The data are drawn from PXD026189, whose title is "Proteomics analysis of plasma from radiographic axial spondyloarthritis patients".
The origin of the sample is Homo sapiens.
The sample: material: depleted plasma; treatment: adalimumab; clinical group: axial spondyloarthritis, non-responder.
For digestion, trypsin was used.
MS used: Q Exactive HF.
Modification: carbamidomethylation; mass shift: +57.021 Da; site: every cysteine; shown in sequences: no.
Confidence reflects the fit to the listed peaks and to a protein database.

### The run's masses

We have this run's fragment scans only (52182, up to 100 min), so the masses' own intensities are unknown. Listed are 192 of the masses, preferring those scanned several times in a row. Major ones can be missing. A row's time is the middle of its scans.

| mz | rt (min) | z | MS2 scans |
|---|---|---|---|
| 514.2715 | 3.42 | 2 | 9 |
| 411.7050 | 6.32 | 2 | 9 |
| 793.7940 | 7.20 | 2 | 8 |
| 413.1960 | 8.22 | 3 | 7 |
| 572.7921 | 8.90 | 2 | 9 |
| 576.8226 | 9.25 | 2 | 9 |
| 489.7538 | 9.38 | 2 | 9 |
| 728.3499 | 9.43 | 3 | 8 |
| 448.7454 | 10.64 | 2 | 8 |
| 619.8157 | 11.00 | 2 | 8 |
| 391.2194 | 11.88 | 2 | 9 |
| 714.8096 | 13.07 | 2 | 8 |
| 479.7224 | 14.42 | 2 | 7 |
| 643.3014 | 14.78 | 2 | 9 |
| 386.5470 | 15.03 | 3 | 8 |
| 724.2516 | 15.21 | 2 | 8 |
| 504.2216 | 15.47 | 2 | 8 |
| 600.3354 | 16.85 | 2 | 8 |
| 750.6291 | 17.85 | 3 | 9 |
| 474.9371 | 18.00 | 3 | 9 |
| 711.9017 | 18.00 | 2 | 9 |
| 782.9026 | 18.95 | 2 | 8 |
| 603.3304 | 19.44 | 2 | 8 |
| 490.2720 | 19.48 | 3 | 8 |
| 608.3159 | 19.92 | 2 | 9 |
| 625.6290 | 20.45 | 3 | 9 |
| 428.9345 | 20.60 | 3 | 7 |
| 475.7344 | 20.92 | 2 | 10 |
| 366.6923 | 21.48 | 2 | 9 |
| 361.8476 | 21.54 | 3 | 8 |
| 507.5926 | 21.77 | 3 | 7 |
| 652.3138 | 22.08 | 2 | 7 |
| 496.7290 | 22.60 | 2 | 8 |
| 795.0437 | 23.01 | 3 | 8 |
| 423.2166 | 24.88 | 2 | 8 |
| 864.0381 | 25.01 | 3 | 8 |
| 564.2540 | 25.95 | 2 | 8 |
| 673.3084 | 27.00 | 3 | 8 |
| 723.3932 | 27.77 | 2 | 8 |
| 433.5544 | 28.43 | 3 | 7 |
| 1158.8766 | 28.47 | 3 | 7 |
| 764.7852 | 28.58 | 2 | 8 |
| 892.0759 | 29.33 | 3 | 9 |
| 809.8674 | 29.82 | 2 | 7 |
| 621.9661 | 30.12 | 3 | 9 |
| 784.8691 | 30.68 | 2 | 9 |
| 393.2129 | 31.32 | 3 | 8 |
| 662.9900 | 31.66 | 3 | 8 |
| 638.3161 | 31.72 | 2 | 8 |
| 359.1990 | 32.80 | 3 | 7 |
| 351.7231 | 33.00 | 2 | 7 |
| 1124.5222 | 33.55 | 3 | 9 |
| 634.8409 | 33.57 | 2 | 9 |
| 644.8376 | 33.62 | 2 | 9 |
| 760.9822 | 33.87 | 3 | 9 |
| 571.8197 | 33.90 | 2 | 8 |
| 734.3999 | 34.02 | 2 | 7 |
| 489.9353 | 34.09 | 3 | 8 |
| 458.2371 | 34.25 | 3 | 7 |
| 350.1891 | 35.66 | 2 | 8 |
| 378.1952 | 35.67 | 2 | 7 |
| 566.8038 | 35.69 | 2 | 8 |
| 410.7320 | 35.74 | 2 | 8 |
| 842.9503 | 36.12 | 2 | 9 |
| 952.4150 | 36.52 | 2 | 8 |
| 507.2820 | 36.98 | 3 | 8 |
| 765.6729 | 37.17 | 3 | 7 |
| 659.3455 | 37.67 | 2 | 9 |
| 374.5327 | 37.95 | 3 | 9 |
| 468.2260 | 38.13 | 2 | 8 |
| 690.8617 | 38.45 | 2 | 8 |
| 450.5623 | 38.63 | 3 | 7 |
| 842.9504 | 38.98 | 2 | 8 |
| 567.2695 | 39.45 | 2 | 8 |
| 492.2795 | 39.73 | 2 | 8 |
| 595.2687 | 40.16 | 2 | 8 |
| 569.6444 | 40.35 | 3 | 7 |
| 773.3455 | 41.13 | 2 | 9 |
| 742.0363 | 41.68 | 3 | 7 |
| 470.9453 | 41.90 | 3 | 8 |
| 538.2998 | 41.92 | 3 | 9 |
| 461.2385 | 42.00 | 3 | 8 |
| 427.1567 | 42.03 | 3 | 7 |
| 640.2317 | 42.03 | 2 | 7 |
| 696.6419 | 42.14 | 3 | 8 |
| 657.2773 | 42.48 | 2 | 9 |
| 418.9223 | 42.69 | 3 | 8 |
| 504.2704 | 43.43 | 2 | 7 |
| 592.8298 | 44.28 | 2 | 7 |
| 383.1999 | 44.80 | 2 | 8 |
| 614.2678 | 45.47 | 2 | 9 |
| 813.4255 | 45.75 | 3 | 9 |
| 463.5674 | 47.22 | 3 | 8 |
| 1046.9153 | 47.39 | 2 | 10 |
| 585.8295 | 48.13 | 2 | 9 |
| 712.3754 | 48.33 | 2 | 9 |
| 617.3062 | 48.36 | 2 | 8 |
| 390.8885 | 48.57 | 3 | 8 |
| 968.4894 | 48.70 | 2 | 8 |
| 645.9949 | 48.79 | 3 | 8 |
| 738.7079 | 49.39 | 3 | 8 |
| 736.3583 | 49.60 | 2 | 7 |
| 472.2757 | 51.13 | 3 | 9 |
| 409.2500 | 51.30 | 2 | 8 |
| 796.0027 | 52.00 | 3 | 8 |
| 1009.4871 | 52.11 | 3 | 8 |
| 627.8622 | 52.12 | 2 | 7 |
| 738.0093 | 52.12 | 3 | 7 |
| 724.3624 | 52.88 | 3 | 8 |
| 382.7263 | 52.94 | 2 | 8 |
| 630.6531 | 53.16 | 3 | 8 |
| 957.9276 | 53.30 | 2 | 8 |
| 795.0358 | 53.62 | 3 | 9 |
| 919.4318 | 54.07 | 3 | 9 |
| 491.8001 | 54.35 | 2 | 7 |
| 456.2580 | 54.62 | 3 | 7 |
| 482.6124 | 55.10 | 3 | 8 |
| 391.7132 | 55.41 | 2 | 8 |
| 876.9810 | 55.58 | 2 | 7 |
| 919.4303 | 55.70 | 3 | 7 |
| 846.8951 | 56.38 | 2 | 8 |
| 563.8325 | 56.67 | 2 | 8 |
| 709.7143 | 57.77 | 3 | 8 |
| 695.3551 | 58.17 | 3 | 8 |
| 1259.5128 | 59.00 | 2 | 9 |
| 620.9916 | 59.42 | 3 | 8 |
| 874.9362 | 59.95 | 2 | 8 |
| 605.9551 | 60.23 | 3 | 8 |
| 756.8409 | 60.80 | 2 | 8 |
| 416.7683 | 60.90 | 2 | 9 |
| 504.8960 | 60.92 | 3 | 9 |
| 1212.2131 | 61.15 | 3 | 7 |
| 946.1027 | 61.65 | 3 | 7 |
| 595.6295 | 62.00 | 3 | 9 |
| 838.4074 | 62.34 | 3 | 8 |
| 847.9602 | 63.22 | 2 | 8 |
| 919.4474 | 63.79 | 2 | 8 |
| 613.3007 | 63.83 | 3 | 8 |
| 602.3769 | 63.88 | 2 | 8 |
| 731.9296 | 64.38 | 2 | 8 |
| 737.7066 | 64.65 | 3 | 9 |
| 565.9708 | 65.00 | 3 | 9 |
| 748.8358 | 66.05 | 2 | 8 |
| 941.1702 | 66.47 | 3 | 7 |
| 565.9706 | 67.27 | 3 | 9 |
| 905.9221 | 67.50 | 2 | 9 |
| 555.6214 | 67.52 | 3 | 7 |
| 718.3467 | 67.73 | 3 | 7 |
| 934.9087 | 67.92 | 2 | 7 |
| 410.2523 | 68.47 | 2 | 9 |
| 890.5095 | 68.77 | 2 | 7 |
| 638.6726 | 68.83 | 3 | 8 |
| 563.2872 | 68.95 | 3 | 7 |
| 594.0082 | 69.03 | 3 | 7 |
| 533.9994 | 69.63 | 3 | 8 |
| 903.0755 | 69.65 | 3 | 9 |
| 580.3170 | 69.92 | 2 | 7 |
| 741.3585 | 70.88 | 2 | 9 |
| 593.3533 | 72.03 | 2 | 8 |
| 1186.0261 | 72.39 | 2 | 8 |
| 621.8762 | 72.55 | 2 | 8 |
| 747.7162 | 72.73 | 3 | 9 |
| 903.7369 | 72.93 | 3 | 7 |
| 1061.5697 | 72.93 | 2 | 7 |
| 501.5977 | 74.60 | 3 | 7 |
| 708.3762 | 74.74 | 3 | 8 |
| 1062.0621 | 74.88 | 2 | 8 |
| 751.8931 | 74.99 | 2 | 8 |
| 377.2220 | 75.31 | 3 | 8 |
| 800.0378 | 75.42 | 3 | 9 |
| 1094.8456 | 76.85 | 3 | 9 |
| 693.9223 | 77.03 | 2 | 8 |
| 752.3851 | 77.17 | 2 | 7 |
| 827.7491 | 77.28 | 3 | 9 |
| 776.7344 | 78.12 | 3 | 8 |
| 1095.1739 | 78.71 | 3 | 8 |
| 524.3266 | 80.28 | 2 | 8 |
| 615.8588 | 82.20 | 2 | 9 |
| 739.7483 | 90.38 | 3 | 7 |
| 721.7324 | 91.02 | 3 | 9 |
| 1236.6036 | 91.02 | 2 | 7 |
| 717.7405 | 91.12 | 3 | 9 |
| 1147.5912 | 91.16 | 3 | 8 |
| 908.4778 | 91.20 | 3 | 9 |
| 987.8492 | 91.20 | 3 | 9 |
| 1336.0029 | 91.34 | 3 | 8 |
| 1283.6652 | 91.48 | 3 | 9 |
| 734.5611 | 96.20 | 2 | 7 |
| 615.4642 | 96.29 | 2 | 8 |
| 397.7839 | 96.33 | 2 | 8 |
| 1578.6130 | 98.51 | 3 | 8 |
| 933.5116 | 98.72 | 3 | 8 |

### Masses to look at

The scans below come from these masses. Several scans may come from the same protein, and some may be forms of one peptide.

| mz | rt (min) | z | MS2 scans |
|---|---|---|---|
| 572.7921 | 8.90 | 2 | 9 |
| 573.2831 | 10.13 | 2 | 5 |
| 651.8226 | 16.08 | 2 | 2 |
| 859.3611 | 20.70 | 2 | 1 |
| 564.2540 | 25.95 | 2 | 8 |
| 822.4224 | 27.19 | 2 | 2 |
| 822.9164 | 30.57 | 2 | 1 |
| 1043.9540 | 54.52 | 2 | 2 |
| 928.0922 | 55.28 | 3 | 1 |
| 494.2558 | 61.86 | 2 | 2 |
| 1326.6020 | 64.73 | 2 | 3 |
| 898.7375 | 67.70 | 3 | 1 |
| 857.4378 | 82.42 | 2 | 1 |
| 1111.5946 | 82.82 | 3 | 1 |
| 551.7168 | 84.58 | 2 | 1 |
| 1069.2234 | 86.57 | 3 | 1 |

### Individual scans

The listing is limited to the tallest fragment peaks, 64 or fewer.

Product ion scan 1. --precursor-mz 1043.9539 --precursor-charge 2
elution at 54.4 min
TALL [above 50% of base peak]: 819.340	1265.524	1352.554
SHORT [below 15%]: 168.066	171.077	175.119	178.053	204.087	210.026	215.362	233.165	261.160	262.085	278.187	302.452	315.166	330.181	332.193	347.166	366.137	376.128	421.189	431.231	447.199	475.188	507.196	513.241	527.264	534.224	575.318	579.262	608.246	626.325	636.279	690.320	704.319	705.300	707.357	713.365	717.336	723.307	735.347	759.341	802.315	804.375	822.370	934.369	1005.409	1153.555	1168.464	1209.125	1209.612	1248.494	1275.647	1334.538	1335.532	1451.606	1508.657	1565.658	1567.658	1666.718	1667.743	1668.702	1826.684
Annotated peaks:
347.166,y3
507.196,y4
608.246,y5
819.340,y7
934.369,y8
1005.409,y9
1168.464,y10
1265.524,y11
1352.554,y12
1451.606,y13
1508.657,y14
1565.658,y15
1666.718,y16
261.160,b2
421.189,b3
579.262,b5
636.279,b6
735.347,b7
822.370,b8
1153.555,b11
802.315,y7-NH3
1248.494,y11-NH3
1334.538,y12-H2O
1335.532,y12-NH3
717.336,b7-H2O
804.375,b8-H2O
233.165,a2
707.357,a7
262.085,int. CT
315.166,int. TGGV
376.128,int. NTC
Candidates: {"FLCTGGVSPYADPNTCRGD": "99%"}
Source protein: Complement factor B (CFB, P00751)

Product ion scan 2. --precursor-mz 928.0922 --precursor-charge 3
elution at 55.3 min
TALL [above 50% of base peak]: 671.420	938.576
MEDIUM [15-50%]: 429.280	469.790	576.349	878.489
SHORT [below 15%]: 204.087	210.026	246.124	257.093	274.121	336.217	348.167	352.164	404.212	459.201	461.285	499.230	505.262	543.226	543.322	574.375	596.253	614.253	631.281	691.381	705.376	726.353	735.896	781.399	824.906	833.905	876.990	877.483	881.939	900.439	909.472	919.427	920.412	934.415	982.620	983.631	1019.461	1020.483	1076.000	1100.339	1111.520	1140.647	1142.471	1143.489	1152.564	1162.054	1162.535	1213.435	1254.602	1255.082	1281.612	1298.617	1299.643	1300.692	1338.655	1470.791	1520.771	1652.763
Annotated peaks:
461.285,y4
574.375,y5
671.420,y6
336.217,y6^2+
938.576,y9
469.790,y9^2+
1140.647,y11
1300.692,y12
1520.771,y14
824.906,y16^2+
881.939,y17^2+
1019.461,y19^2+
1076.000,y20^2+
1111.520,y21^2+
1162.054,y22^2+
1254.602,y24^2+
274.121,b2
459.201,b4
631.281,b6
543.226,b5-NH3
614.253,b6-NH3
726.353,b7-H2O
246.124,a2
Candidates: {"WSGQTAICDNGAGYCSN(+0.98)PGIPIGTRK at M+1": "85%", "something unlisted": "15%"}
Source protein: Complement factor B (CFB, P00751)

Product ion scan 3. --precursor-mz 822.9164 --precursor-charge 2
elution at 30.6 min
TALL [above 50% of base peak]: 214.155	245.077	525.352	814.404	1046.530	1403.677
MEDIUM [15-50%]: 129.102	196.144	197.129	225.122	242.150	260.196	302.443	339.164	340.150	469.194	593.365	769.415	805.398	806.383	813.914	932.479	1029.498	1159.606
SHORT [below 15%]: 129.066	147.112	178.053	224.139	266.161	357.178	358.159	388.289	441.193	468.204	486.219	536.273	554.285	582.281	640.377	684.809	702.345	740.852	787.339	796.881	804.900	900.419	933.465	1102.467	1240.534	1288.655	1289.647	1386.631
Annotated peaks:
147.112,y1
260.196,y2
388.289,y3
525.352,y4
640.377,y5
769.415,y6
932.479,y7
1046.530,y8
1159.606,y9
1288.655,y10
1403.677,y11
702.345,y11^2+
242.150,b2
357.178,b3
486.219,b4
129.102,y1-H2O
1029.498,y8-NH3
1386.631,y11-NH3
224.139,b2-H2O
225.122,b2-NH3
339.164,b3-H2O
340.150,b3-NH3
468.204,b4-H2O
469.194,b4-NH3
582.281,b5-NH3
1102.467,b9-H2O
684.809,b11-NH3^2+
740.852,b12-H2O^2+
214.155,a2
813.914,prec-H2O^2+
814.404,prec-NH3^2+
245.077,int. N(+0.98)E
266.161,int. HK
358.159,int. LN(+0.98)E
1289.647,y10 isotope
Candidates: {"QLN(+0.98)EINYEDHKLK": "99%"}
Source protein: Complement factor B (CFB, P00751)

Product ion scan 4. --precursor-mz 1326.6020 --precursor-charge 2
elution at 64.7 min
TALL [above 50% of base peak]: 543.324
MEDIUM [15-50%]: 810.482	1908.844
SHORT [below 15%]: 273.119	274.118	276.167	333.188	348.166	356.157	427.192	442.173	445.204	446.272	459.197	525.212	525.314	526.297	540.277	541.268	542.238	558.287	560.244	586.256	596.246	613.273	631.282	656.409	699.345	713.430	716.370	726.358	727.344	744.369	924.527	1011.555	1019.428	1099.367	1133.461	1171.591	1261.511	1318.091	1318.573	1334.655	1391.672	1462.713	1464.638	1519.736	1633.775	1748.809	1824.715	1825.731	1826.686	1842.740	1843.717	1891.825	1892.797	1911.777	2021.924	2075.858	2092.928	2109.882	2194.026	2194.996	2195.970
Annotated peaks:
276.167,y2
333.188,y3
446.272,y4
543.324,y5
656.409,y6
713.430,y7
810.482,y8
924.527,y9
1011.555,y10
1171.591,y11
1334.655,y12
1391.672,y13
1462.713,y14
1519.736,y15
1633.775,y16
1748.809,y17
1908.844,y18
2021.924,y19
2092.928,y20
2194.026,y21
274.118,b2
459.197,b4
560.244,b5
631.282,b6
744.369,b7
1019.428,b9
1133.461,b10
1261.511,b12
1842.740,b17
2109.882,b20
525.314,y5-H2O
526.297,y5-NH3
1891.825,y18-NH3
442.173,b4-NH3
542.238,b5-H2O
613.273,b6-H2O
726.358,b7-H2O
727.344,b7-NH3
1824.715,b17-H2O
716.370,a7
1318.091,prec-NH3^2+
273.119,int. SGQ
356.157,int. SNPG
1825.731,b17-H2O isotope
Candidates: {"WSGQTAICDNGAGYCSNPGIPIGTR": "99%"}
Source protein: Complement factor B (CFB, P00751)

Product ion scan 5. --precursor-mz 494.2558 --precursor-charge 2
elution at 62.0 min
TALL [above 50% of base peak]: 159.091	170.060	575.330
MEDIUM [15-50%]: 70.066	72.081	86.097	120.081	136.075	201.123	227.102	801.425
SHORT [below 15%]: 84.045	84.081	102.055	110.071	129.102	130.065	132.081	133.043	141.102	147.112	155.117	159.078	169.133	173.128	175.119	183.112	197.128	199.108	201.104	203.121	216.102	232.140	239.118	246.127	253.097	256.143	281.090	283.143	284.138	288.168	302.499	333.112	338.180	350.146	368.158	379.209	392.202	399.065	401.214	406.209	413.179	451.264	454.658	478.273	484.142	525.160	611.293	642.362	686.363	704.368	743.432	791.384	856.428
Annotated peaks:
175.119,y1
232.140,y2
379.209,y3
478.273,y4
575.330,y5
288.168,y5^2+
704.368,y6
801.425,y7
401.214,y7^2+
284.138,b2
413.179,b3
686.363,y6-H2O
256.143,a2
169.133,int. PV-CO
197.128,int. PV
199.108,int. PE-CO
227.102,int. PE
70.066,imm P
72.081,imm V
84.045,imm E-H2O
102.055,imm E
120.081,imm F
159.091,imm W
Candidates: {"WPEPVFGR": "99%"}
Source protein: Mannan-binding lectin serine protease 2 (MASP2, O00187)

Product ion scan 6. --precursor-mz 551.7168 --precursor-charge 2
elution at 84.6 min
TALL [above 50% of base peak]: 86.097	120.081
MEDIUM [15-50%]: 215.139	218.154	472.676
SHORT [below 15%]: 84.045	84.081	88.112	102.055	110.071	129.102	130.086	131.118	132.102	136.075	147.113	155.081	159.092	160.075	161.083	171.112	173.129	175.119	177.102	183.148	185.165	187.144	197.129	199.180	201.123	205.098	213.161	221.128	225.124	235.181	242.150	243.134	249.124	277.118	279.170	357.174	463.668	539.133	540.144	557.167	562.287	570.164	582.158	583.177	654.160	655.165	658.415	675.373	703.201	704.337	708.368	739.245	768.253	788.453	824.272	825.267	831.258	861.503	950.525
Annotated peaks:
132.102,y1
279.170,y2
242.150,b2
357.174,b3
539.133,b4
654.160,b5
824.272,b7
225.124,b2-NH3
171.112,int. LG
177.102,int. GF-CO
205.098,int. GF
84.045,imm Q-NH3
86.097,imm L/I
120.081,imm F
Candidates: {"LQDEDLGFL and an iron(III) ion in place of three protons (+52.911 Da), position not fixed by the fragments": "70%", "something unlisted": "30%"}
Source protein: Complement factor B (CFB, P00751), if the peptide is right

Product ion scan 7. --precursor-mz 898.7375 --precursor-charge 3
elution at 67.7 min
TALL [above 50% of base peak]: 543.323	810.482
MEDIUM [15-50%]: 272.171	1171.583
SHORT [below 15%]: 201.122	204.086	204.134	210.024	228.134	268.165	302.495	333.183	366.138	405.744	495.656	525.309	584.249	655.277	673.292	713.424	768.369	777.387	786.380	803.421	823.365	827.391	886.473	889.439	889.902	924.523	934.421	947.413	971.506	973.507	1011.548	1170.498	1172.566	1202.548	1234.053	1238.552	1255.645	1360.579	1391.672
Annotated peaks:
333.183,y3
543.323,y5
713.424,y7
810.482,y8
405.744,y8^2+
924.523,y9
1011.548,y10
1171.583,y11
1391.672,y13
673.292,b6
786.380,b7
525.309,y5-H2O
584.249,b5-H2O
655.277,b6-H2O
768.369,b7-H2O
268.165,int. PGI
Candidates: {"(+42.01)-WSGQTAICDNGAGYCSNPGIPIGTR": "35%", "something unlisted": "65%"}
Source protein: Complement factor B (CFB, P00751), if the peptide is right

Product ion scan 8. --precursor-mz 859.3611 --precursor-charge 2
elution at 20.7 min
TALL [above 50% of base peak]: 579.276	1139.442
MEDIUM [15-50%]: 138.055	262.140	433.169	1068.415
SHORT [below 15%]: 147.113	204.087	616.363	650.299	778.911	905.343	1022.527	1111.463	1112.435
Annotated peaks:
147.113,y1
262.140,y2
579.276,y5
905.343,b8
1068.415,b9
1139.442,b10
1111.463,y10-NH3
433.169,int. PGYD
Candidates: {"GSCERDAQ(+0.98)YAPGYDK": "80%", "something unlisted": "20%"}
Source protein: Complement factor B (CFB, P00751), if the peptide is right

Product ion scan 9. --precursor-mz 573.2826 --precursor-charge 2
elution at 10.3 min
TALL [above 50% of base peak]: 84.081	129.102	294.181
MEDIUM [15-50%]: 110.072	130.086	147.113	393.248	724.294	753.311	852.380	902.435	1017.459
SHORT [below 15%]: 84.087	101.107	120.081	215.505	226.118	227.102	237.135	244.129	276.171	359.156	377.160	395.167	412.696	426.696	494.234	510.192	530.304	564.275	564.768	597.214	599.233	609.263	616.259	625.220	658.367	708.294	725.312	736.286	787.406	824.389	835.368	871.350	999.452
Annotated peaks:
147.113,y1
294.181,y2
393.248,y3
530.304,y4
658.367,y5
787.406,y6
902.435,y7
1017.459,y8
244.129,b2
359.156,b3
616.259,b5
753.311,b6
377.160,b6^2+
852.380,b7
426.696,b7^2+
999.452,b8
129.102,y1-H2O
130.086,y1-NH3
276.171,y2-H2O
226.118,b2-H2O
227.102,b2-NH3
599.233,b5-NH3
736.286,b6-NH3
835.368,b7-NH3
101.107,a1
824.389,a7
564.275,prec-H2O^2+
564.768,prec-NH3^2+
237.135,int. HV
395.167,int. EQH
494.234,int. EQHV
510.192,int. N(+0.98)EQH
84.081,imm K-NH3
110.072,imm H
120.081,imm F
Candidates: {"KDN(+0.98)EQHVFK": "99%"}
Source protein: Complement factor B (CFB, P00751)

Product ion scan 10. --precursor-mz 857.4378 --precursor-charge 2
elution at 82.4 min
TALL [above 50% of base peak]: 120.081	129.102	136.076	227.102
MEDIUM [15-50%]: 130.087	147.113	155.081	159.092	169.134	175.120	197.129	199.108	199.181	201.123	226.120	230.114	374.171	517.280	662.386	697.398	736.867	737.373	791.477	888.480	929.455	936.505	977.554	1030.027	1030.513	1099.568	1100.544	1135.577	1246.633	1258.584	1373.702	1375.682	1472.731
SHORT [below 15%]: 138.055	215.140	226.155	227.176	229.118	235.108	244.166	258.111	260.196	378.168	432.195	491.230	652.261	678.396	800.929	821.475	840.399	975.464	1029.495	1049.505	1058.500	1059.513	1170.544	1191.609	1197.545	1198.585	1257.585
Annotated peaks:
147.113,y1
260.196,y2
821.475,y7
936.505,y8
1099.568,y9
1246.633,y10
1375.682,y11
1472.731,y12
736.867,y12^2+
129.102,y1-H2O
130.087,y1-NH3
374.171,int. PEF
378.168,int. YDV
652.261,int. PEFYD
120.081,imm F
136.076,imm Y
737.373,y12^2+ isotope
Candidates: {"AGIPEFYDYDVALIK": "99%"}
Source protein: Complement factor B (CFB, P00751)

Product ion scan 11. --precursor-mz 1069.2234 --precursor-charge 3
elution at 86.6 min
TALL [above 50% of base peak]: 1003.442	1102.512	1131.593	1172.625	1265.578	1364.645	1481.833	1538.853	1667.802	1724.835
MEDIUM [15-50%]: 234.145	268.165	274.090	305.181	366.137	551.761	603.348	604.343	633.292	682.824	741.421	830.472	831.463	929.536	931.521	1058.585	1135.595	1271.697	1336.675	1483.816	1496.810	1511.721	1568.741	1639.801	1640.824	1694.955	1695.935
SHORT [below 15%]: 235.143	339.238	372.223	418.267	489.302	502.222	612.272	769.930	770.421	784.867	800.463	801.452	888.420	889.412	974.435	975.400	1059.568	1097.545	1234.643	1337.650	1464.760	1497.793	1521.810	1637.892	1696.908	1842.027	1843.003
Annotated peaks:
234.145,y2
305.181,y3
418.267,y4
489.302,y5
603.348,y6
830.472,y8
929.536,y9
1058.585,y10
1172.625,y11
1271.697,y12
1481.833,y14
741.421,y14^2+
1538.853,y15
769.930,y15^2+
1694.955,y17
1842.027,y18
1497.793,y27^2+
612.272,b5
888.420,b7
1003.442,b8
502.222,b8^2+
1102.512,b9
551.761,b9^2+
1265.578,b10
633.292,b10^2+
1364.645,b11
682.824,b11^2+
1511.721,b12
1568.741,b13
784.867,b13^2+
1667.802,b14
1724.835,b15
1521.810,y15-NH3
1639.801,a14
268.165,int. GPL
Candidates: {"NPREDYLDVYVFGVGPLVNQ(+0.98)VNINALASK": "90%"}
Source protein: Complement factor B (CFB, P00751)

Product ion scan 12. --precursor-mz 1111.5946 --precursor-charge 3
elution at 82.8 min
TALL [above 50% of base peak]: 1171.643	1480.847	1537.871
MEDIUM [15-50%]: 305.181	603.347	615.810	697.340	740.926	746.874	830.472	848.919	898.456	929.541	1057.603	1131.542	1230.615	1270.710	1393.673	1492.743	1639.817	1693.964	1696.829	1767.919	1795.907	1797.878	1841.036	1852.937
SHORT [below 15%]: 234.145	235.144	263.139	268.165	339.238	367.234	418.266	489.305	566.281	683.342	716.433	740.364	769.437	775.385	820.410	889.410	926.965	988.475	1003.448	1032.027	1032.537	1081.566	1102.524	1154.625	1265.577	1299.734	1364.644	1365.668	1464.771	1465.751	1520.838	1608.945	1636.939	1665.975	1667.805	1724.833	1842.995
Compared with scan 11, the neutral mass is about 127.11 Da heavier. Shared peaks include scan 11's y2, y3, y4, y5, y6, y8 and y9.
Annotated peaks:
234.145,y2
305.181,y3
418.266,y4
489.305,y5
603.347,y6
716.433,y7
830.472,y8
929.541,y9
1057.603,y10
1171.643,y11
1270.710,y12
1480.847,y14
740.926,y14^2+
1537.871,y15
769.437,y15^2+
1636.939,y16
1693.964,y17
1841.036,y18
740.364,b6
1131.542,b9
566.281,b9^2+
1230.615,b10
615.810,b10^2+
1393.673,b11
697.340,b11^2+
1492.743,b12
746.874,b12^2+
1639.817,b13
820.410,b13^2+
1696.829,b14
848.919,b14^2+
1795.907,b15
898.456,b15^2+
1852.937,b16
926.965,b16^2+
1032.027,b18^2+
1081.566,b19^2+
1154.625,y11-NH3
1520.838,y15-NH3
235.144,int. VY-CO
263.139,int. VY
268.165,int. GPL
367.234,int. VGPL
1032.537,b18^2+ isotope
Candidates: {"KNPREDYLDVYVFGVGPLVNQVNINALASK": "99%"}
Source protein: Complement factor B (CFB, P00751)

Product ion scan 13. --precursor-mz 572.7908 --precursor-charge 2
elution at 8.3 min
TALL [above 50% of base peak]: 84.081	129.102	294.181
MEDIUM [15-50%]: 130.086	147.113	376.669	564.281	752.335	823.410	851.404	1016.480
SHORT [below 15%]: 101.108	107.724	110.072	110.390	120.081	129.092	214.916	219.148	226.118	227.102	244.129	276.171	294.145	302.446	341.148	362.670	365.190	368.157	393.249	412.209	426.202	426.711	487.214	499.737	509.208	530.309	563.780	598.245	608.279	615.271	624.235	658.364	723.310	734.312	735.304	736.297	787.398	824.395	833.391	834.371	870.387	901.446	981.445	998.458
Against scan 9, this peptide measures about 0.98 Da lighter. The peaks in common include that scan's b2, y1, y2, y3, y4, y5 and y6. Shifted by that mass, divided by the ion's charge: scan 9's b5 to 615.271, b6 to 752.335, b6^2+ to 376.669, b7 to 851.404, b7^2+ to 426.202.
Annotated peaks:
147.113,y1
294.181,y2
393.249,y3
530.309,y4
658.364,y5
787.398,y6
901.446,y7
1016.480,y8
244.129,b2
487.214,b4
615.271,b5
752.335,b6
376.669,b6^2+
851.404,b7
426.202,b7^2+
998.458,b8
499.737,b8^2+
129.102,y1-H2O
130.086,y1-NH3
276.171,y2-H2O
226.118,b2-H2O
227.102,b2-NH3
341.148,b3-NH3
598.245,b5-NH3
734.312,b6-H2O
735.304,b6-NH3
368.157,b6-NH3^2+
833.391,b7-H2O
834.371,b7-NH3
981.445,b8-NH3
101.108,a1
823.410,a7
563.780,prec-H2O^2+
564.281,prec-NH3^2+
365.190,int. QHV
509.208,int. NEQH
84.081,imm K-NH3
110.072,imm H
120.081,imm F
Candidates: {"KDNEQHVFK": "99%"}
Source protein: Complement factor B (CFB, P00751)

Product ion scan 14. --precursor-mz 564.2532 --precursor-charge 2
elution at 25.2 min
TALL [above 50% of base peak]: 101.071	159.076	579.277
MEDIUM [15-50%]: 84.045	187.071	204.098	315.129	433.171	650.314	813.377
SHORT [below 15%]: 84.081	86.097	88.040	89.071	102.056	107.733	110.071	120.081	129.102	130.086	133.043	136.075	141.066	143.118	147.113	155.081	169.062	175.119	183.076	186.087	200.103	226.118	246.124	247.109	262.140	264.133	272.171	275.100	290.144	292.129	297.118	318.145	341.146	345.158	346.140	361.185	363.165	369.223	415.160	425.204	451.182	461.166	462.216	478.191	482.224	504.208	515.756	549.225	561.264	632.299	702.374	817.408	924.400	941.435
Annotated peaks:
147.113,y1
262.140,y2
425.204,y3
482.224,y4
579.277,y5
290.144,y5^2+
650.314,y6
813.377,y7
941.435,y8
187.071,b2
315.129,b3
478.191,b4
549.225,b5
129.102,y1-H2O
130.086,y1-NH3
561.264,y5-H2O
632.299,y6-H2O
462.216,y8-H2O^2+
169.062,b2-H2O
297.118,b3-H2O
461.166,b4-NH3
88.040,a1
159.076,a2
155.081,int. PG
200.103,int. AQ
226.118,int. APG
264.133,int. QY-CO
292.129,int. QY
318.145,int. PGY
363.165,int. AQY
433.171,int. PGYD
84.045,imm Q-NH3
84.081,imm K-NH3
101.071,imm Q
136.075,imm Y
Candidates: {"DAQYAPGYDK": "99%"}
Source protein: Complement factor B (CFB, P00751)

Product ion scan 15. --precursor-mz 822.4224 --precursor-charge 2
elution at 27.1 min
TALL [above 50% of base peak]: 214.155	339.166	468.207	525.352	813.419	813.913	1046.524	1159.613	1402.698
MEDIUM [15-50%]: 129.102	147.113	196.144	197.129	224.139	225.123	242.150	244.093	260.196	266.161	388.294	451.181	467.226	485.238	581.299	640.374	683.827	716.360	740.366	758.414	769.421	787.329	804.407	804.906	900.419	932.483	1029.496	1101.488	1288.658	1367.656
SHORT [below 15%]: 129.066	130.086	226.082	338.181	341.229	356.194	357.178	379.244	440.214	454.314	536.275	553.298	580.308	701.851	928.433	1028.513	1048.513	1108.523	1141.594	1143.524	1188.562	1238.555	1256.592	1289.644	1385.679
Against scan 3, this peptide measures about 0.99 Da lighter. The peaks in common include that scan's y3, y4, y5, y6, y7, y8, y9 and y10. Moved by the same mass, divided by the ion's charge: scan 3's b3 to 356.194, b4 to 485.238, y11 to 1402.698, y11^2+ to 701.851.
Annotated peaks:
147.113,y1
260.196,y2
388.294,y3
525.352,y4
640.374,y5
769.421,y6
932.483,y7
1046.524,y8
1159.613,y9
580.308,y9^2+
1288.658,y10
1402.698,y11
701.851,y11^2+
242.150,b2
356.194,b3
485.238,b4
129.102,y1-H2O
130.086,y1-NH3
1028.513,y8-H2O
1029.496,y8-NH3
1141.594,y9-H2O
1385.679,y11-NH3
224.139,b2-H2O
225.123,b2-NH3
338.181,b3-H2O
339.166,b3-NH3
467.226,b4-H2O
468.207,b4-NH3
581.299,b5-NH3
1101.488,b9-H2O
1238.555,b10-H2O
683.827,b11-H2O^2+
740.366,b12-H2O^2+
214.155,a2
813.419,prec-H2O^2+
813.913,prec-NH3^2+
226.082,int. NE-H2O
244.093,int. NE
266.161,int. HK
357.178,int. LNE
379.244,int. HKL
Candidates: {"QLNEINYEDHKLK": "99%"}
Source protein: Complement factor B (CFB, P00751)

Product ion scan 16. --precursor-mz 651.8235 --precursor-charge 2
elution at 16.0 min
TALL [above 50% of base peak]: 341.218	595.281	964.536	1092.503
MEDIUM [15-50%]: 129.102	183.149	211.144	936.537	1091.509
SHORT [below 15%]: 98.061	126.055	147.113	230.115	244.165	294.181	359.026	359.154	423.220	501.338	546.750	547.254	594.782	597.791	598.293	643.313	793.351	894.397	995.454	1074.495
Annotated peaks:
147.113,y1
793.351,y6
894.397,y7
995.454,y8
1092.503,y9
546.750,y9^2+
595.281,y10^2+
211.144,b2
129.102,y1-H2O
1074.495,y9-H2O
183.149,a2
643.313,prec-NH3^2+
547.254,y9^2+ isotope
Candidates: {"LPPTTTCQQQ(+0.98)K": "35%", "LPPTTTCQ(+0.98)QQK": "30%", "LPPTTTCQQ(+0.98)QK": "30%"}
The peaks do not settle the modification site.
Source protein: Complement factor B (CFB, P00751)

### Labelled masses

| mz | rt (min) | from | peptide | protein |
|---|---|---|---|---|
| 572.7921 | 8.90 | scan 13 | KDNEQHVFK | CFB |
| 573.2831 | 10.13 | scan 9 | KDN(+0.98)EQHVFK | CFB |
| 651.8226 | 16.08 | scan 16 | LPPTTTCQQQ(+0.98)K (site uncertain) | CFB |
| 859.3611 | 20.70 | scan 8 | GSCERDAQ(+0.98)YAPGYDK (uncertain) | CFB, if the peptide is right |
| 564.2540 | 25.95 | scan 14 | DAQYAPGYDK | CFB |
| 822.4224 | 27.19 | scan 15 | QLNEINYEDHKLK | CFB |
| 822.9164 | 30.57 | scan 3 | QLN(+0.98)EINYEDHKLK | CFB |
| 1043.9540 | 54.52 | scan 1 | FLCTGGVSPYADPNTCRGD | CFB |
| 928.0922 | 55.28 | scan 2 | WSGQTAICDNGAGYCSN(+0.98)PGIPIGTRK at M+1 | CFB |
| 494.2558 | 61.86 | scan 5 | WPEPVFGR | MASP2 |
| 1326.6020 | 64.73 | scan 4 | WSGQTAICDNGAGYCSNPGIPIGTR | CFB |
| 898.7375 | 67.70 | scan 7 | (+42.01)-WSGQTAICDNGAGYCSNPGIPIGTR (only a guess) | CFB, if the peptide is right |
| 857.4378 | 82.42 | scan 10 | AGIPEFYDYDVALIK | CFB |
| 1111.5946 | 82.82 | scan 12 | KNPREDYLDVYVFGVGPLVNQVNINALASK | CFB |
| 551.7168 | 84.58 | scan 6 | LQDEDLGFL, carrying an iron(III) ion in place of three protons (+52.911 Da) at an undetermined site (uncertain) | CFB, if the peptide is right |
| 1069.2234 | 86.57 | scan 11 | NPREDYLDVYVFGVGPLVNQ(+0.98)VNINALASK | CFB |

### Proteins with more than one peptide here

- Scans 1, 2, 3, 4, 9, 10, 11, 12, 13, 14, 15 and 16: 10 peptides of Complement factor B (CFB, P00751). These scans cover residues 151-176, 338-350, 416-454, 567-581, 609-619, 659-668 and 680-698 of its 764 residues. Scans 6, 7 and 8 may belong here too.